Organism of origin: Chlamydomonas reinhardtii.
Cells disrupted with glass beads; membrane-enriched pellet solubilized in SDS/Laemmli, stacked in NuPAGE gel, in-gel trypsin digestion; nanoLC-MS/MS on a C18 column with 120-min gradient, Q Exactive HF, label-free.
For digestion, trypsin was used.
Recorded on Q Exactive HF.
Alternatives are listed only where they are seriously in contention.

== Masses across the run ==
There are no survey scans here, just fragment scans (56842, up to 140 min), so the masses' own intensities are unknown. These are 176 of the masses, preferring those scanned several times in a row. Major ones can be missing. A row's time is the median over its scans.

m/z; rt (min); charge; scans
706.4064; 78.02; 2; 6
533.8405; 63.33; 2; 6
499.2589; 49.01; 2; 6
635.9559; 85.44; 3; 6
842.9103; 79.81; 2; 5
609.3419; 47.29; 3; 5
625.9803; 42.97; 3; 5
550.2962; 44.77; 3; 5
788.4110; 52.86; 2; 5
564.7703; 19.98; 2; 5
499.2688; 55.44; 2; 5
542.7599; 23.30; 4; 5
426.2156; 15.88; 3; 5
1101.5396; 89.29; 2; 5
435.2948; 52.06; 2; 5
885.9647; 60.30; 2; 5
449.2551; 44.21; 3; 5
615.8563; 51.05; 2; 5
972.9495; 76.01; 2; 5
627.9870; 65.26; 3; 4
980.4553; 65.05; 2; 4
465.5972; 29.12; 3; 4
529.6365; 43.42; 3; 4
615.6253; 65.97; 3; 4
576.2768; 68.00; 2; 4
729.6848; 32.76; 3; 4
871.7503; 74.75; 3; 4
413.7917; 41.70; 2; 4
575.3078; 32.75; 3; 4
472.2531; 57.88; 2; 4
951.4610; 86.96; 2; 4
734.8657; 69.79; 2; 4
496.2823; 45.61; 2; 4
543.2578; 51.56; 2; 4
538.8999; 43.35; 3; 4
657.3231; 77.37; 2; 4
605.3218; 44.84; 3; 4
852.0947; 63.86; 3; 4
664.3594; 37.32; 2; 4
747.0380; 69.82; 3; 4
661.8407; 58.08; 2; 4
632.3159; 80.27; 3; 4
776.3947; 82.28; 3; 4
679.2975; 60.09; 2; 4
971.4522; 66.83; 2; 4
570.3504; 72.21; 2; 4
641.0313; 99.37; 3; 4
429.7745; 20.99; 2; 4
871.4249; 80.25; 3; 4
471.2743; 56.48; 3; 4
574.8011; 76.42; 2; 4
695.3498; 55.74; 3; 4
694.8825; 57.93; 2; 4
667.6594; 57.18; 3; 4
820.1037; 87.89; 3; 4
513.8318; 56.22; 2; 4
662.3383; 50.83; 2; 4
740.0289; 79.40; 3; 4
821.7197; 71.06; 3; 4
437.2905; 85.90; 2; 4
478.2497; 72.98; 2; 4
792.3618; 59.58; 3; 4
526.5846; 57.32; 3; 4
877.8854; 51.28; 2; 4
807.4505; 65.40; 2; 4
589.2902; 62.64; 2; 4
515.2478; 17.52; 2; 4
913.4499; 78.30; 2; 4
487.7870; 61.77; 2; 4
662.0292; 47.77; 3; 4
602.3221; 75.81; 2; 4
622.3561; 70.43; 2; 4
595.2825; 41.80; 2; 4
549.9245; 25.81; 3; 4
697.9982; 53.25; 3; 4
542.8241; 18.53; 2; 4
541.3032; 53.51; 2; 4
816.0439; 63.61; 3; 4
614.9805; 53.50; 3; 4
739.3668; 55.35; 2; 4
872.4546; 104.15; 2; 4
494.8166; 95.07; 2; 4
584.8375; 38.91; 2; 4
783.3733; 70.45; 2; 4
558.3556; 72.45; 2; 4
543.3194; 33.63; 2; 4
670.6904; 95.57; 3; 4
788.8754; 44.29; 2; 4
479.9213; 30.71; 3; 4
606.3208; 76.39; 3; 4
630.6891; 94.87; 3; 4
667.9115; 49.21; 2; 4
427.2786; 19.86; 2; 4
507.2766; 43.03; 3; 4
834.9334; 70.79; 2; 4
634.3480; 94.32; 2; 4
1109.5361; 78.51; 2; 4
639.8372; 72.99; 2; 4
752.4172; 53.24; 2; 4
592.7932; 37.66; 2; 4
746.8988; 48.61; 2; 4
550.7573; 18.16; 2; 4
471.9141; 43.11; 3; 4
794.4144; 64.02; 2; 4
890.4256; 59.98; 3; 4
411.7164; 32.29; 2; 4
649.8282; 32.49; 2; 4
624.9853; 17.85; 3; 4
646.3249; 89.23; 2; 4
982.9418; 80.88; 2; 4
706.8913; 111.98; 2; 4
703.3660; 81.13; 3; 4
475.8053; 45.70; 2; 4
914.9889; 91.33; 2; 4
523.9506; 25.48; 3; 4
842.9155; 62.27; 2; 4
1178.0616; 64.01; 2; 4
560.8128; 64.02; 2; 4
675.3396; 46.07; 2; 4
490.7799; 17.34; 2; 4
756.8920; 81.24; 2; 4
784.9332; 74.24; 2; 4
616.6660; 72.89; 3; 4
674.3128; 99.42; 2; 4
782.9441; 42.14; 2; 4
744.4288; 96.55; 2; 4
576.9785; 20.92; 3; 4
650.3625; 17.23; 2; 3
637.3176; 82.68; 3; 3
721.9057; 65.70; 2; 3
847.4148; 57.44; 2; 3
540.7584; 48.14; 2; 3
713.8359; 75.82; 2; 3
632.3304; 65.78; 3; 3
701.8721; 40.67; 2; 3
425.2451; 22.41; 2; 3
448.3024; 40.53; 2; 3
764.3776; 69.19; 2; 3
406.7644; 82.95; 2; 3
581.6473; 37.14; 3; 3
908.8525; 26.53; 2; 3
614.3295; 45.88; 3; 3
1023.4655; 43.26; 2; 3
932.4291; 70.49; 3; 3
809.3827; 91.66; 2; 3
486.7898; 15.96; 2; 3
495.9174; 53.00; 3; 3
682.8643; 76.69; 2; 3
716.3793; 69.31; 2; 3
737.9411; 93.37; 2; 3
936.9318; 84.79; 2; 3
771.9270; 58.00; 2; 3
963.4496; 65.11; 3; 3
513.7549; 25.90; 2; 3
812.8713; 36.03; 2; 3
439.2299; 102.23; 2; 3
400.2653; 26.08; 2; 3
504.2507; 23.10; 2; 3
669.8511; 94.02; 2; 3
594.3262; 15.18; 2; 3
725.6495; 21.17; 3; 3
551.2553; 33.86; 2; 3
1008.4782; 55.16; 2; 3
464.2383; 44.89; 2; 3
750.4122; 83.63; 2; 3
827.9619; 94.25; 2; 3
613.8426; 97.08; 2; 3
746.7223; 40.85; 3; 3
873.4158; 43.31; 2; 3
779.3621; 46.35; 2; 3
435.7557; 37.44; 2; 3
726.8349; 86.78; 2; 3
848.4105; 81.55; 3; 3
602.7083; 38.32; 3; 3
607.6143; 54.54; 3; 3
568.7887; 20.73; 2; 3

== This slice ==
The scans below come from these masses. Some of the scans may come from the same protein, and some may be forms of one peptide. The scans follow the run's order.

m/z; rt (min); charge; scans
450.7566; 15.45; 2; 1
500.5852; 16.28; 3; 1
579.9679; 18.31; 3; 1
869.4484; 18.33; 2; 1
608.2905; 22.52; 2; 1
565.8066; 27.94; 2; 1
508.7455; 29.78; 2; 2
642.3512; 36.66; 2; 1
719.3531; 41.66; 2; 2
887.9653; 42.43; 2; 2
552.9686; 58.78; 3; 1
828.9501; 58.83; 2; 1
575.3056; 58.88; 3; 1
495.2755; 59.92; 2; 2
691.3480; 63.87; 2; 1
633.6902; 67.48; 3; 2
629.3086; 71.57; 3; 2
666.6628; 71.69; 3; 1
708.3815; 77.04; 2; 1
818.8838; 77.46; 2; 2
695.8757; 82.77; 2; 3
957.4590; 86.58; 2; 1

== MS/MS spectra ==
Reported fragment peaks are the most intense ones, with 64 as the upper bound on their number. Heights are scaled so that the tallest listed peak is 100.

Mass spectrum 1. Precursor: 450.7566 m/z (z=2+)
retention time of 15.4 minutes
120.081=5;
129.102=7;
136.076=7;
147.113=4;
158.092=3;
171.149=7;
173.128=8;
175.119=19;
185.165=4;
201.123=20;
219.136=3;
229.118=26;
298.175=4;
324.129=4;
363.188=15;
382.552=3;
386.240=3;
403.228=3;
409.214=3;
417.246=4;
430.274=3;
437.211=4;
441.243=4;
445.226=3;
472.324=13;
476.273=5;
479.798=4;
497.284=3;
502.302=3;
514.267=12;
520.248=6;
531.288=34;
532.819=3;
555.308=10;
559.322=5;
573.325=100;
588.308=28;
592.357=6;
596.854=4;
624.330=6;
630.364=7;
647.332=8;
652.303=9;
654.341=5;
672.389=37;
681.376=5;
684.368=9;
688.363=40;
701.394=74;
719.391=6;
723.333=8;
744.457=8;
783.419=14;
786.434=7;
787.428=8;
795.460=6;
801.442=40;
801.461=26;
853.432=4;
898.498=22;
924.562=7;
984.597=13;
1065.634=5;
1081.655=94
Fragment matches: 147.113 [y1 +K] | 363.188 [y3 +SE] | 476.273 [y4 +L] | 573.325 [y5 +P] | 672.389 [y6 +V] | 801.442 [y7 +E] | 229.118 [b2 +VE] | 129.102 [y1-H2O] | 555.308 [y5-H2O] | 783.419 [y7-H2O] | 201.123 [a2] | 298.175 [int(PLS)]
Peptide: VEVPLSEK, good
Source protein: Uncharacterized protein (CHLRE_12g509750v5, A8IKI9)

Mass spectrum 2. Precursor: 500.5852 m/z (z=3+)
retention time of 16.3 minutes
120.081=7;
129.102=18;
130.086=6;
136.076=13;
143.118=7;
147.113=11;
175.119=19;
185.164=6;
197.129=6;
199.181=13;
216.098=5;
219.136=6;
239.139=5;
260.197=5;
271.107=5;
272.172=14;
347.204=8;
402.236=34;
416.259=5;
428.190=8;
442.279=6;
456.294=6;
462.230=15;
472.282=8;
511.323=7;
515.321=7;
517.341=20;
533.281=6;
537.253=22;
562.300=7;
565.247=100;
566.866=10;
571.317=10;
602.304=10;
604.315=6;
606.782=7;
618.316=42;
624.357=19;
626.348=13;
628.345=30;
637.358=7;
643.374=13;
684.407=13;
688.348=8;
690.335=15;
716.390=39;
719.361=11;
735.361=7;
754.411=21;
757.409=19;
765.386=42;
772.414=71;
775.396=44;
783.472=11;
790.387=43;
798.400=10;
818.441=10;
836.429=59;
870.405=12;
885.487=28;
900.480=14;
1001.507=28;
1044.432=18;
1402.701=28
Fragment matches: 175.119 [y1 +R] | 347.204 [y3 +AT] | 462.230 [y4 +D] | 618.316 [y6 +GV] | 765.386 [y7 +F] | 836.429 [y8 +A] | 428.190 [b4] | 565.247 [b5 +H] | 735.361 [b7 +VA] | 537.253 [a5] | 120.081 [imm. F]
Peptide: [Formyl]-AGRDHVAFGVDATR, fair
Source protein: Uncharacterized protein (CHLRE_12g509750v5, A8IKI9), if the peptide is right

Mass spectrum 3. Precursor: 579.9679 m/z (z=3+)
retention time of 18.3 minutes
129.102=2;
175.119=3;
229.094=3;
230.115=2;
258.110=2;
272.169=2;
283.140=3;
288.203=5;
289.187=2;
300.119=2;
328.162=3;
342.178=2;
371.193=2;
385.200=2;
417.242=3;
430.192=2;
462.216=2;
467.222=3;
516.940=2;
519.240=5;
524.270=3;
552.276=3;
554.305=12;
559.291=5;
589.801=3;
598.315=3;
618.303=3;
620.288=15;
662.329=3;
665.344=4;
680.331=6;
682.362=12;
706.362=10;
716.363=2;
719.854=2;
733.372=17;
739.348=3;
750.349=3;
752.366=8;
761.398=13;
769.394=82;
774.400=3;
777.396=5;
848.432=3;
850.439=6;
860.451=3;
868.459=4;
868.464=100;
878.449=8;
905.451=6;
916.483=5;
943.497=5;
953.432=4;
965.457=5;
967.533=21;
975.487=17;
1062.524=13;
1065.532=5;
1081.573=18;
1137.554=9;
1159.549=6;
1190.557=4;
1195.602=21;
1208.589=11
Fragment matches: 175.119 [y1 +R] | 288.203 [y2 +L] | 417.242 [y3 +E] | 554.305 [y4 +H] | 682.362 [y5 +Q] | 769.394 [y6 +S] | 385.200 [y6++] | 868.464 [y7 +V] | 967.533 [y8 +V] | 1081.573 [y9 +N] | 1195.602 [y10 +N] | 598.315 [y10++] | 430.192 [b4] | 665.344 [y5-NH3] | 752.366 [y6-NH3] | 589.801 [y10-NH3++] | 774.400 [y13-H2O++] | 283.140 [b3-H2O] | 229.094 [int(NN)] | 230.115 [int(TQ)] | 258.110 [int(QE)] | 328.162 [int(NNV)] | 342.178 [int(INN)] | 371.193 [int(QEI)]
Peptide: ATQEINNVVSQHELR, firm
Source protein: ATP synthase subunit b, chloroplastic (atpF, Q8HTL5)
Apparently also in the isolation window: DKGGLSEEHLAAM[Oxidation]TEITGDEAK/4 at m/z 580.27, with 462.216 [y4] | 519.240 [y5] | 620.288 [y6] | 733.372 [y7] | 953.432 [b9] | 1137.554 [b11] | 1208.589 [b12]

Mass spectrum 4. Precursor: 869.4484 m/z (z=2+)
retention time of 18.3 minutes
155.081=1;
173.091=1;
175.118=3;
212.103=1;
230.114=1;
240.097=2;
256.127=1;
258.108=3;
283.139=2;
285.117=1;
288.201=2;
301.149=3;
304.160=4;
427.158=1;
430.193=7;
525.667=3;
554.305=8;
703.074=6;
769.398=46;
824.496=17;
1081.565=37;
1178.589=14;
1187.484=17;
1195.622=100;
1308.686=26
Same neutral mass as scan 3, in a different charge state and at about the same time. The peaks in common include that scan's b4, y1, y2, y4, y6, y9 and y10.
Fragment matches: 175.118 [y1 +R] | 288.201 [y2 +L] | 554.305 [y4 +HE] | 769.398 [y6 +SQ] | 1081.565 [y9 +NVV] | 1195.622 [y10 +N] | 1308.686 [y11 +I] | 173.091 [b2 +AT] | 301.149 [b3 +Q] | 430.193 [b4 +E] | 1178.589 [y10-NH3] | 155.081 [b2-H2O] | 283.139 [b3-H2O] | 212.103 [int(TQ-H2O)] | 230.114 [int(TQ)] | 240.097 [int(QE-H2O)] | 258.108 [int(QE)]
Peptide: ATQEINNVVSQHELR, firm
Source protein: ATP synthase subunit b, chloroplastic (atpF, Q8HTL5)

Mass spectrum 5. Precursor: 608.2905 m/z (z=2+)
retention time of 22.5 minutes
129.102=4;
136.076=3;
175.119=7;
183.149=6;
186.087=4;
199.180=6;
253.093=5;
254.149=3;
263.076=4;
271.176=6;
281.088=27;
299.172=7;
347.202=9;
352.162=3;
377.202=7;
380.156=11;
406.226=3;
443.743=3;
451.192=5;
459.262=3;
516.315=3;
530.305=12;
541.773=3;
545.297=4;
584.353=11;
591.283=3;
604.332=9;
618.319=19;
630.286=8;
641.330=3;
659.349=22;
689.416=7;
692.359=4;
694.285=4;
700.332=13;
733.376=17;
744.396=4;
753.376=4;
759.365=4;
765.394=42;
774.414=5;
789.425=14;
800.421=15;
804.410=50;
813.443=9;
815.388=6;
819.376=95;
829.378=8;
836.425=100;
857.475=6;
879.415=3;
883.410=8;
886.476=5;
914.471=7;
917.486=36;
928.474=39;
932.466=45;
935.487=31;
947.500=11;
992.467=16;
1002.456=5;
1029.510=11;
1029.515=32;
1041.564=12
Fragment matches: 175.119 [y1 +R] | 347.202 [y3 +AT] | 618.319 [y6 +GVD] | 765.394 [y7 +F] | 836.425 [y8 +A] | 935.487 [y9 +V] | 281.088 [b2 +[Formyl]-DH] | 380.156 [b3 +V] | 451.192 [b4 +A] | 917.486 [y9-H2O] | 263.076 [b2-H2O] | 253.093 [a2] | 352.162 [a3]
Peptide: [Formyl]-DHVAFGVDATR, fair
Source protein: Uncharacterized protein (CHLRE_12g509750v5, A8IKI9), if the peptide is right

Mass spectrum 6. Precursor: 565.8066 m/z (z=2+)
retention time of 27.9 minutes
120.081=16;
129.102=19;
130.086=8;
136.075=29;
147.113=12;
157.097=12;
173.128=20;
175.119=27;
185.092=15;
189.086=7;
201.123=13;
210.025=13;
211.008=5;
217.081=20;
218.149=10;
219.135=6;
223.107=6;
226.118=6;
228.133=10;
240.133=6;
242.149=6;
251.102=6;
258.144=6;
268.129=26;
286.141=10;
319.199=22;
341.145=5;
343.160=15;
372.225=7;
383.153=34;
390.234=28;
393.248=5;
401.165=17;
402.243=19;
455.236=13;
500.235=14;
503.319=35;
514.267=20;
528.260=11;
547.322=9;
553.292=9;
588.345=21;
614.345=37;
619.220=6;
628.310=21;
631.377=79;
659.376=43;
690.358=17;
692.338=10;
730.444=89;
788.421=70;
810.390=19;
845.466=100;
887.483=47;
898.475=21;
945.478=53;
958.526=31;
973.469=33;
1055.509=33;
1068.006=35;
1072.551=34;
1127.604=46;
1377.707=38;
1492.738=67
Fragment matches: 147.113 [y1 +K] | 218.149 [y2 +A] | 319.199 [y3 +T] | 390.234 [y4 +A] | 503.319 [y5 +L] | 631.377 [y6 +Q] | 730.444 [y7 +V] | 845.466 [y8 +D] | 185.092 [b2 +[Formyl]-GV] | 286.141 [b3 +T] | 401.165 [b4 +D] | 500.235 [b5 +V] | 129.102 [y1-H2O] | 130.086 [y1-NH3] | 201.123 [y2-NH3] | 372.225 [y4-H2O] | 614.345 [y6-NH3] | 268.129 [b3-H2O] | 383.153 [b4-H2O] | 157.097 [a2] | 258.144 [a3] | 343.160 [int(DVQ)]
Peptide: [Formyl]-GVTDVQLATAK, good
Source protein: Uncharacterized protein (CHLRE_12g509750v5, A8IKI9)

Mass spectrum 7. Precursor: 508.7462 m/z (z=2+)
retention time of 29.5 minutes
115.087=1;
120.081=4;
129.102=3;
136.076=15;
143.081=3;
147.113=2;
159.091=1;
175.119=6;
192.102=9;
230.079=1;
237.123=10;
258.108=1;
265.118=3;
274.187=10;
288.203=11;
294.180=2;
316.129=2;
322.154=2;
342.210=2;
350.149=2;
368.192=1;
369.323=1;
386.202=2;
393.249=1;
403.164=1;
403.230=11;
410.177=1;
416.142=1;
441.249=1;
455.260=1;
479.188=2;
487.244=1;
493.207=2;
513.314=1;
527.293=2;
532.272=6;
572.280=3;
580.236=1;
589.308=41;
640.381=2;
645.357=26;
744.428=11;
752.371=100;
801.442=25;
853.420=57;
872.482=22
Fragment matches: 175.119 [y1 +R] | 274.187 [y2 +V] | 403.230 [y3 +E] | 589.308 [y4 +W] | 752.371 [y5 +Y] | 853.420 [y6 +T] | 265.118 [b2 +YT] | 386.202 [y3-NH3] | 572.280 [y4-NH3] | 237.123 [a2] | 316.129 [int(WE)] | 322.154 [int(YW-CO)] | 350.149 [int(YW)] | 479.188 [int(YWE)] | 580.236 [int(TYWE)] | 136.076 [imm. Y] | 159.091 [imm. W]
Peptide: YTYWEVR, firm
Source protein: Uncharacterized protein (CHLRE_12g509750v5, A8IKI9)
Apparently also in the isolation window: AAAGVLEDLR/2 at m/z 507.78, with 143.081 [b2] | 288.203 [y2] | 532.272 [y4] | 645.357 [y5] | 744.428 [y6] | 801.442 [y7] | 872.482 [y8]

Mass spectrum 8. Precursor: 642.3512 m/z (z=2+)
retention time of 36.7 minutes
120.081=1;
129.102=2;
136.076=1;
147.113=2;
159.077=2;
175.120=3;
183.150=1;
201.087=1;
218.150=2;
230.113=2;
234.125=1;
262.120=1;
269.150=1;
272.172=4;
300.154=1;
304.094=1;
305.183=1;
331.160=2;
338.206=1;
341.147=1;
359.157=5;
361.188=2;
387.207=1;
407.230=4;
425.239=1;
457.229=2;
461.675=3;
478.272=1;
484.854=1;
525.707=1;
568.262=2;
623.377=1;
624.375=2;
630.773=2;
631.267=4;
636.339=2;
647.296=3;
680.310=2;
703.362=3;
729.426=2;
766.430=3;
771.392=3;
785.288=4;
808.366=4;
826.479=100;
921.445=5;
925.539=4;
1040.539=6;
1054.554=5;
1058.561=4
Fragment matches: 175.120 [y1 +R] | 729.426 [y6] | 826.479 [y7 +P] | 925.539 [y8 +V] | 159.077 [b2 +TG] | 230.113 [b3 +A] | 359.157 [b4 +E] | 341.147 [b4-H2O] | 331.160 [a4] | 201.087 [int(AE)] | 300.154 [int(AEV)]
Peptide: TGAEVPALEQLR, firm
Source protein: Thioredoxin domain-containing protein (CHLRE_02g094100v5, A8I9L1)

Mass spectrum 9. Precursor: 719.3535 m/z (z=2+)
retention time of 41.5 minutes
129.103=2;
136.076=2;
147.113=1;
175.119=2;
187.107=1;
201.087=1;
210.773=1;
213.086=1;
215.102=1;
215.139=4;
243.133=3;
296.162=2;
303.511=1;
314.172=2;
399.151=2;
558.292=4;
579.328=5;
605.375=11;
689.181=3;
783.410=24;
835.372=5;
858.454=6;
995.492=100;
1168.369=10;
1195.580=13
Fragment matches: 175.119 [y1 +R] | 579.328 [y5] | 783.410 [y7 +GF] | 995.492 [y9 +PD] | 1195.580 [y11 +AE] | 243.133 [b2 +EL] | 314.172 [b3 +A] | 296.162 [b3-H2O] | 215.139 [a2] | 201.087 [int(AE)] | 213.086 [int(PD)] | 399.151 [int(EPDG)] | 136.076 [imm. Y]
Peptide: ELAEPDGFVAAYR, firm
Source protein: Uncharacterized protein (CHLRE_10g442000v5, A0A2K3DAK5)

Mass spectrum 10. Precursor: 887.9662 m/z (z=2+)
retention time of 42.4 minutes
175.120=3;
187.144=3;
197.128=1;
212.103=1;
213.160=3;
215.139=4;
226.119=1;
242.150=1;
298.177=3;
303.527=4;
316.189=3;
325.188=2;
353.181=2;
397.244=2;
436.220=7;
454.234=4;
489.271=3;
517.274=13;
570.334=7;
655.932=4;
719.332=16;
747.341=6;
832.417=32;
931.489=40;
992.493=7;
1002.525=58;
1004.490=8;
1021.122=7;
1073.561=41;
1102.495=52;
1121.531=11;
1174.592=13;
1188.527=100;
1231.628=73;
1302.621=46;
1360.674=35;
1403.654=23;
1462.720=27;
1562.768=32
Fragment matches: 175.120 [y1 +R] | 517.274 [y5] | 719.332 [y7 +SD] | 832.417 [y8 +I] | 931.489 [y9 +V] | 1002.525 [y10 +A] | 1073.561 [y11 +A] | 1231.628 [y13 +GT] | 1360.674 [y14 +E] | 1562.768 [y16 +TT] | 213.160 [b2 +VI] | 397.244 [b4-H2O] | 187.144 [int(IT-CO)] | 197.128 [int(IT-H2O)] | 215.139 [int(IT)] | 242.150 [int(AAV)] | 298.177 [int(ITT-H2O)] | 316.189 [int(ITT)]
Peptide: VITTEGTAAVISDAEAAR, firm
Source protein: Thioredoxin domain-containing protein (CHLRE_02g094100v5, A8I9L1)

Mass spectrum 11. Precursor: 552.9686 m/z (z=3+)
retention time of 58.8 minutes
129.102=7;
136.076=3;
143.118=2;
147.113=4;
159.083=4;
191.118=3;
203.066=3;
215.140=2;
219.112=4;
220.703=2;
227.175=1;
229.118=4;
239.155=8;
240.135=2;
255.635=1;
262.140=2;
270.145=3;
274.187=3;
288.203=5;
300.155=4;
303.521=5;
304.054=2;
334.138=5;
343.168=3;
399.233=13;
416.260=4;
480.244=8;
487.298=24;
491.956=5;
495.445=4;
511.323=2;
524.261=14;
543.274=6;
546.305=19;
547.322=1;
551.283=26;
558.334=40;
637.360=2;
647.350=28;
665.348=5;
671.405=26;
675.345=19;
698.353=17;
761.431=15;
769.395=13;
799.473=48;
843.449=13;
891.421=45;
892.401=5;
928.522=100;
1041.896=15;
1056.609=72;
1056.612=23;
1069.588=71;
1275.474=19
Fragment matches: 288.203 [y2 +LR] | 416.260 [y3 +Q] | 487.298 [y4 +A] | 558.334 [y5 +A] | 799.473 [y7 +QL] | 928.522 [y8 +E] | 1056.612 [y9 +K] | 203.066 [b2 +DS] | 399.233 [y3-NH3] | 300.155 [int(LDA)]
Peptide: DSLDAVKEQLAAQLR, firm
Source protein: Uncharacterized protein (CHLRE_12g509750v5, A8IKI9)
Apparently also in the isolation window: RLEFETDAFAFADK/3 at m/z 553.94, with 147.113 [y1] | 262.140 [y2] | 480.244 [y4] | 546.305 [b4] | 551.283 [y5] | 675.345 [b5] | 698.353 [y6] | 891.421 [b7]

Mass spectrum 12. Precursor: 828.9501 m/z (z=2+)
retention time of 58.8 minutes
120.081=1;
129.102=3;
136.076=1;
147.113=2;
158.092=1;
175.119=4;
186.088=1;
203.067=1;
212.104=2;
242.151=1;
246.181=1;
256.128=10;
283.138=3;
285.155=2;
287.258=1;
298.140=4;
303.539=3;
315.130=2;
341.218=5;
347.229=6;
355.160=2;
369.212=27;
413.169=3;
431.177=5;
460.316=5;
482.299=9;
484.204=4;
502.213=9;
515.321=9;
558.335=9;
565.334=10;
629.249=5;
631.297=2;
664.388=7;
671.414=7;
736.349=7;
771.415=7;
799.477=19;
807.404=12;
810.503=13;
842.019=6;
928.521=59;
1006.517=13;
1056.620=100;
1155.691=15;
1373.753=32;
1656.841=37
Same neutral mass as scan 11, in a different charge state and at about the same time. The peaks in common include scan 11's b2, y5, y7, y8 and y9.
Fragment matches: 175.119 [y1 +R] | 558.335 [y5] | 671.414 [y6 +L] | 799.477 [y7 +Q] | 928.521 [y8 +E] | 1056.620 [y9 +K] | 1155.691 [y10 +V] | 203.067 [b2 +DS] | 431.177 [b4 +LD] | 502.213 [b5 +A] | 158.092 [y1-NH3] | 298.140 [b3-H2O] | 413.169 [b4-H2O] | 484.204 [b5-H2O] | 242.151 [int(QL)]
Peptide: DSLDAVKEQLAAQLR, firm
Source protein: Uncharacterized protein (CHLRE_12g509750v5, A8IKI9)

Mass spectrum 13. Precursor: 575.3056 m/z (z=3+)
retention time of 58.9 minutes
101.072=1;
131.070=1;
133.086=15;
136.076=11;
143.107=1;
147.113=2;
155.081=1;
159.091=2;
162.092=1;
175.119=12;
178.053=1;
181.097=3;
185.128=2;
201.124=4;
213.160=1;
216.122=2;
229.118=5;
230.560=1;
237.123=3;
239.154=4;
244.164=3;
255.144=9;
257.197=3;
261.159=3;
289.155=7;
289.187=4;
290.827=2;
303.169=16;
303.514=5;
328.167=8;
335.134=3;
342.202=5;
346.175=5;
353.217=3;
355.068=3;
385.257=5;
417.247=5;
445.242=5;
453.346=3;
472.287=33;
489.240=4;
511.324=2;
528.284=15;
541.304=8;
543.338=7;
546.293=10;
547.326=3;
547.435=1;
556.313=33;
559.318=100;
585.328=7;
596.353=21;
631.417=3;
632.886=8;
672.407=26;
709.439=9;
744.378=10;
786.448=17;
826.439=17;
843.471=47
Fragment matches: 175.119 [y1 +R] | 385.257 [y3 +LP] | 472.287 [y4 +S] | 559.318 [y5 +S] | 672.407 [y6 +L] | 786.448 [y7 +N] | 843.471 [y8 +G] | 255.144 [y2-NH3] | 541.304 [y5-H2O] | 826.439 [y8-NH3] | 155.081 [b2-H2O] | 201.124 [int(VT)] | 328.167 [int(PTF-H2O)] | 335.134 [int(YGN)] | 346.175 [int(PTF)] | 445.242 [int(PTFV)] | 546.293 [int(PTFVT)] | 136.076 [imm. Y]
Peptide: TAPTFVTYGNLSSLPR, good
Source protein: Uncharacterized protein (CHLRE_12g509750v5, A8IKI9)

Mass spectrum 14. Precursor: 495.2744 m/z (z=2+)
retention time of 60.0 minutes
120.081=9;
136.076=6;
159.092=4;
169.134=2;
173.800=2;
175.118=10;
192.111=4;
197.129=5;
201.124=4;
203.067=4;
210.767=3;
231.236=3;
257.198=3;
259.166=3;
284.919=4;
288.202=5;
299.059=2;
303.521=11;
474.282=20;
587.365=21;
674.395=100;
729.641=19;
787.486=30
Fragment matches: 175.118 [y1 +R] | 288.202 [y2 +L] | 474.282 [y3 +W] | 587.365 [y4 +L] | 674.395 [y5 +S] | 787.486 [y6 +L] | 203.067 [b2 +SD] | 201.124 [int(LS)] | 159.092 [imm. W]
Peptide: SDLSLWLR, firm
Source protein: Uncharacterized protein (CHLRE_10g442000v5, A0A2K3DAK5)

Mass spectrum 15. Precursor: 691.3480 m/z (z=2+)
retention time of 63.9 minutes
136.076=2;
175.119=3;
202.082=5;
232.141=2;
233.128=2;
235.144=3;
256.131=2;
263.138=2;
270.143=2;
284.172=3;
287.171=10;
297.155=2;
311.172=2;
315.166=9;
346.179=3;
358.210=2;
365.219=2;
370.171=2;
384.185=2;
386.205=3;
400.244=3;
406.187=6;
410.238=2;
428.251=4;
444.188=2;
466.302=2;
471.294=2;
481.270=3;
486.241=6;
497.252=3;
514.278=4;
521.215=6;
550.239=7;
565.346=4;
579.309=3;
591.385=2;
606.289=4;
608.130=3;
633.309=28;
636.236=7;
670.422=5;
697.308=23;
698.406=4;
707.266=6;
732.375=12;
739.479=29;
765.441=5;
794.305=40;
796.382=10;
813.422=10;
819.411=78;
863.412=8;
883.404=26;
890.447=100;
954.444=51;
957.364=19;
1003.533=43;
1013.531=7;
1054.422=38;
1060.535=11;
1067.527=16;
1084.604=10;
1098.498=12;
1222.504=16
Fragment matches: 175.119 [y1 +R] | 232.141 [y2 +G] | 346.179 [y4 +GG] | 550.239 [y6 +GM[Oxidation]] | 697.308 [y7 +F] | 796.382 [y8 +V] | 883.404 [y9 +S] | 954.444 [y10 +A] | 1067.527 [y11 +L] | 202.082 [b3 +SGG] | 315.166 [b4 +L] | 428.251 [b5 +L] | 486.241 [y6-CH4SO] | 633.309 [y7-CH4SO] | 732.375 [y8-CH4SO] | 819.411 [y9-CH4SO] | 890.447 [y10-CH4SO] | 1003.533 [y11-CH4SO] | 297.155 [b4-H2O] | 410.238 [b5-H2O] | 481.270 [b6-H2O] | 287.171 [a4]
Peptide: SGGLLASVFGM[Oxidation]GGGR, firm
Source protein: Uncharacterized protein (CHLRE_12g509750v5, A8IKI9)
Apparently also in the isolation window: VGLPVVSSIPAPYSADDC[Carbamidomethyl]AR/3 at m/z 692.01, with 406.187 [y3] | 466.302 [b5] | 521.215 [y4] | 636.236 [y5] | 794.305 [y7] | 1054.422 [y9]

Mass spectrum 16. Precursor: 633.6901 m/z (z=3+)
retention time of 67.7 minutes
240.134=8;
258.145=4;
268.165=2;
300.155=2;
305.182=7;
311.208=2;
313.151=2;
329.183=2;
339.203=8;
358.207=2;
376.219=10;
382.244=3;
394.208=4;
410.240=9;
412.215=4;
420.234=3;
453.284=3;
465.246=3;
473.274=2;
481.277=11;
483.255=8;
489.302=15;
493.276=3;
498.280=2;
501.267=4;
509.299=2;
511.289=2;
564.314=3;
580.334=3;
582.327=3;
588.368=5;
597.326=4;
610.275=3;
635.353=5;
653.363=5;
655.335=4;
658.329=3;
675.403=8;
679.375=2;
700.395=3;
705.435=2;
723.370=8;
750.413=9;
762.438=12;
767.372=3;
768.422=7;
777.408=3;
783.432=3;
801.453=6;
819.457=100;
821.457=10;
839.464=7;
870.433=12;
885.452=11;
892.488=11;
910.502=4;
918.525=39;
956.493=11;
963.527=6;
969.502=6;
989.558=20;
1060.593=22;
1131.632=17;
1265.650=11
Fragment matches: 305.182 [y3 +TGK] | 376.219 [y4 +A] | 489.302 [y5 +L] | 588.368 [y6 +V] | 675.403 [y7 +S] | 762.438 [y8 +S] | 819.457 [y9 +G] | 410.240 [y9++] | 918.525 [y10 +V] | 989.558 [y11 +A] | 1060.593 [y12 +A] | 1131.632 [y13 +A] | 821.457 [y19++] | 258.145 [b3 +ASV] | 329.183 [b4 +A] | 501.267 [b6 +TA] | 655.335 [b8 +PG] | 768.422 [b9 +L] | 839.464 [b10 +A] | 910.502 [b11 +A] | 358.207 [y4-H2O] | 801.453 [y9-H2O] | 240.134 [b3-H2O] | 412.215 [b5-H2O] | 483.255 [b6-H2O] | 750.413 [b9-H2O] | 892.488 [b11-H2O] | 963.527 [b12-H2O] | 473.274 [a6] | 268.165 [int(PGL)] | 339.203 [int(APGL)] | 481.277 [int(PGLAAA)]
Peptide: ASVATAPGLAAAVGSSVLATGK, firm
Source protein: Uncharacterized protein (CHLRE_12g509750v5, A8IKI9)

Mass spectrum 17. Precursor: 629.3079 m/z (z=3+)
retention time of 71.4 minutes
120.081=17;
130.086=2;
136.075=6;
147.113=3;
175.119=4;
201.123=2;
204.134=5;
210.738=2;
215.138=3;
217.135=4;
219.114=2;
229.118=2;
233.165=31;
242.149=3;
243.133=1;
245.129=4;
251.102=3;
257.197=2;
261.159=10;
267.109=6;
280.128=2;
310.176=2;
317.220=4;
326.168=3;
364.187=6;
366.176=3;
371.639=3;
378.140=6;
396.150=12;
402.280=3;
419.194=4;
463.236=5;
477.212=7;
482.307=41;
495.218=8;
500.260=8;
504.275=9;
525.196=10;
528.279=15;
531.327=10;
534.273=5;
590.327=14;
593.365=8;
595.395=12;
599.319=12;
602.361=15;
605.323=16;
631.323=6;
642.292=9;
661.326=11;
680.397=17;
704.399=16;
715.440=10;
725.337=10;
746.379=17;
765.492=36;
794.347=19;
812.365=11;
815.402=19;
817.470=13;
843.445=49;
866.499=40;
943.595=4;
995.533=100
Fragment matches: 147.113 [y1 +K] | 310.176 [y2 +Y] | 528.279 [y4 +FA] | 599.319 [y5 +A] | 746.379 [y6 +F] | 843.445 [y7 +P] | 267.109 [b2 +EH] | 396.150 [b3 +E] | 495.218 [b4 +V] | 642.292 [b5 +F] | 130.086 [y1-NH3] | 364.187 [y3-NH3] | 378.140 [b3-H2O] | 477.212 [b4-H2O] | 725.337 [b6-H2O] | 812.365 [b7-H2O] | 366.176 [int(HEV)] | 463.236 [int(PFAF)] | 534.273 [int(PFAFA)] | 120.081 [imm. F] | 136.075 [imm. Y]
Peptide: EHEVFTSVNPFAFAYK, firm
Source protein: Uncharacterized protein (CHLRE_12g509750v5, A8IKI9)
Apparently also in the isolation window: FLESVSYLLGK/2 at m/z 628.35, with 204.134 [y2] | 261.159 [b2] | 317.220 [y3] | 593.365 [y5] | 680.397 [y6] | 866.499 [y8]

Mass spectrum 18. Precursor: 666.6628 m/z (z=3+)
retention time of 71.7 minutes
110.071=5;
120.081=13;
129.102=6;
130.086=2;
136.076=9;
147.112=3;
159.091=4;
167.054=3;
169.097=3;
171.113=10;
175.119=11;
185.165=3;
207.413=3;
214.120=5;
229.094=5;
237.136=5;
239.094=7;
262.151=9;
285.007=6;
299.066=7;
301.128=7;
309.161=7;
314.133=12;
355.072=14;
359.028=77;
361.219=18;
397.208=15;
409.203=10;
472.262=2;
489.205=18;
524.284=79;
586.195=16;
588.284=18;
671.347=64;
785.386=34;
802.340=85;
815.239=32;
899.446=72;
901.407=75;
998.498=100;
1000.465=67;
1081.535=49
Fragment matches: 175.119 [y1 +R] | 262.151 [y2 +S] | 361.219 [y3 +V] | 524.284 [y4 +Y] | 671.347 [y5 +F] | 785.386 [y6 +N] | 899.446 [y7 +N] | 998.498 [y8 +V] | 314.133 [b3 +[Formyl]-GLD] | 802.340 [b7] | 901.407 [b8 +V] | 1000.465 [b9 +V] | 1081.535 [b10-H2O] | 171.113 [a2] | 214.120 [int(VN)] | 229.094 [int(NN)] | 237.136 [int(HV)] | 301.128 [int(YH)] | 489.205 [int(STYH)] | 110.071 [imm. H] | 120.081 [imm. F] | 136.076 [imm. Y]
Peptide: [Formyl]-GLDSTYHVVVNNFYVSR, fair
Source protein: ATP synthase subunit b, chloroplastic (atpF, Q8HTL5), if the peptide is right

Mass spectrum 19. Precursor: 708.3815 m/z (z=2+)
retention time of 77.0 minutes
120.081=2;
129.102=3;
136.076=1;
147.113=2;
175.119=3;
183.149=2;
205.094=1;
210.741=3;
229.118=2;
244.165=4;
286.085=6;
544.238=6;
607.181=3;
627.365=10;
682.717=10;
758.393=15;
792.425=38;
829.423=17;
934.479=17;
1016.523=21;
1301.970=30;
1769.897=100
Fragment matches: -
Peptide: unidentified

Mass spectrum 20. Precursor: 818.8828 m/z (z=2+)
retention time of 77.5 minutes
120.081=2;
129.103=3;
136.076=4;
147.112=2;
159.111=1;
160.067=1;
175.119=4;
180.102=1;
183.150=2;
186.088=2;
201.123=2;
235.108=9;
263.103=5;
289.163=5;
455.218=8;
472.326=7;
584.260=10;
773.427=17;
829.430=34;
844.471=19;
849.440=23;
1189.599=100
Fragment matches: 175.119 [y1 +R] | 472.326 [y4 +LLA] | 773.427 [y6 +WD] | 844.471 [y7 +A] | 1189.599 [y10 +SEE] | 263.103 [b2 +DF] | 235.108 [a2] | 186.088 [int(GQ)] | 120.081 [imm. F]
Peptide: DFGQSEEAWDLLAR, good
Source protein: Uncharacterized protein (CHLRE_10g442000v5, A0A2K3DAK5)

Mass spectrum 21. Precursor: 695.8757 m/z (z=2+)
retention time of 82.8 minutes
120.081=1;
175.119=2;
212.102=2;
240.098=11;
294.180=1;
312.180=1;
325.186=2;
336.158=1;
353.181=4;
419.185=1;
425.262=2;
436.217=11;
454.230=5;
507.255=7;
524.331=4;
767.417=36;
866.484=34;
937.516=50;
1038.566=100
Fragment matches: 175.119 [y1 +R] | 312.180 [y2 +H] | 425.262 [y3 +L] | 524.331 [y4 +V] | 767.417 [y6 +NE] | 866.484 [y7 +V] | 937.516 [y8 +A] | 1038.566 [y9 +T] | 240.098 [b2 +[Formyl]-NP] | 353.181 [b3 +L] | 454.230 [b4 +T] | 336.158 [b3-NH3] | 436.217 [b4-H2O] | 507.255 [b5-H2O] | 212.102 [a2] | 325.186 [a3]
Peptide: [Formyl]-NPLTAVNEVLHR, good
Source protein: Uncharacterized protein (CHLRE_12g509750v5, A8IKI9)

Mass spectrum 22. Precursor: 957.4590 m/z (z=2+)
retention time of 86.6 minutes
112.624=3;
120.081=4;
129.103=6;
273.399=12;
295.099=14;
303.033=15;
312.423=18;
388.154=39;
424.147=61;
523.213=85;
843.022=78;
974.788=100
Fragment matches: 295.099 [b2 +[Formyl]-EH] | 424.147 [b3 +E] | 523.213 [b4 +V] | 129.103 [y1-H2O] | 120.081 [imm. F]
Peptide: [Formyl]-EHEVFTSVNPFAFAYK, speculative
Source protein: Uncharacterized protein (CHLRE_12g509750v5, A8IKI9), if the peptide is right

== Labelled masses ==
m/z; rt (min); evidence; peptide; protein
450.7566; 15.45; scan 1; VEVPLSEK; Uncharacterized protein (A8IKI9)
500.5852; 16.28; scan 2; [Formyl]-AGRDHVAFGVDATR (uncertain); Uncharacterized protein (A8IKI9), if the peptide is right
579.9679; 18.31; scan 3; ATQEINNVVSQHELR; atpF
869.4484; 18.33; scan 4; ATQEINNVVSQHELR; atpF
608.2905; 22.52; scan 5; [Formyl]-DHVAFGVDATR (uncertain); Uncharacterized protein (A8IKI9), if the peptide is right
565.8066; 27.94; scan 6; [Formyl]-GVTDVQLATAK; Uncharacterized protein (A8IKI9)
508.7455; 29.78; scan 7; YTYWEVR; Uncharacterized protein (A8IKI9)
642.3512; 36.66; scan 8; TGAEVPALEQLR; Thioredoxin domain-containing protein (A8I9L1)
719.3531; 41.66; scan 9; ELAEPDGFVAAYR; Uncharacterized protein (A0A2K3DAK5)
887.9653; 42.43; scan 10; VITTEGTAAVISDAEAAR; Thioredoxin domain-containing protein (A8I9L1)
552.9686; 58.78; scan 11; DSLDAVKEQLAAQLR; Uncharacterized protein (A8IKI9)
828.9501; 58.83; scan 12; DSLDAVKEQLAAQLR; Uncharacterized protein (A8IKI9)
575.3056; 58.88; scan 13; TAPTFVTYGNLSSLPR; Uncharacterized protein (A8IKI9)
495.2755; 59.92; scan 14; SDLSLWLR; Uncharacterized protein (A0A2K3DAK5)
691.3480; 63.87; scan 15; SGGLLASVFGM[Oxidation]GGGR; Uncharacterized protein (A8IKI9)
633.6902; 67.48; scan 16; ASVATAPGLAAAVGSSVLATGK; Uncharacterized protein (A8IKI9)
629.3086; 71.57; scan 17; EHEVFTSVNPFAFAYK; Uncharacterized protein (A8IKI9)
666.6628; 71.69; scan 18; [Formyl]-GLDSTYHVVVNNFYVSR (uncertain); atpF, if the peptide is right
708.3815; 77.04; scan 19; unassigned; -
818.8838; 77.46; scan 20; DFGQSEEAWDLLAR; Uncharacterized protein (A0A2K3DAK5)
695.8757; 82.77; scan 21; [Formyl]-NPLTAVNEVLHR; Uncharacterized protein (A8IKI9)
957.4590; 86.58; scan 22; [Formyl]-EHEVFTSVNPFAFAYK (only a guess); Uncharacterized protein (A8IKI9), if the peptide is right

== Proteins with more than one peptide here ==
- Scans 1, 6, 7, 11, 12, 13, 15, 16, 17 and 21: 9 peptides of Uncharacterized protein (CHLRE_12g509750v5, A8IKI9). These scans cover residues 34-56, 183-216, 345-360, 393-403, 412-433 and 461-476 of its 485 residues. Scans 2, 5 and 22 may belong here too.
- Scans 8 and 10: 2 peptides of Thioredoxin domain-containing protein (CHLRE_02g094100v5, A8I9L1). These scans cover residues 201-212 and 307-324 of its 468 residues.
- Scans 9, 14 and 20: 3 peptides of Uncharacterized protein (CHLRE_10g442000v5, A0A2K3DAK5). These scans cover residues 105-112, 280-293 and 653-665 of its 671 residues.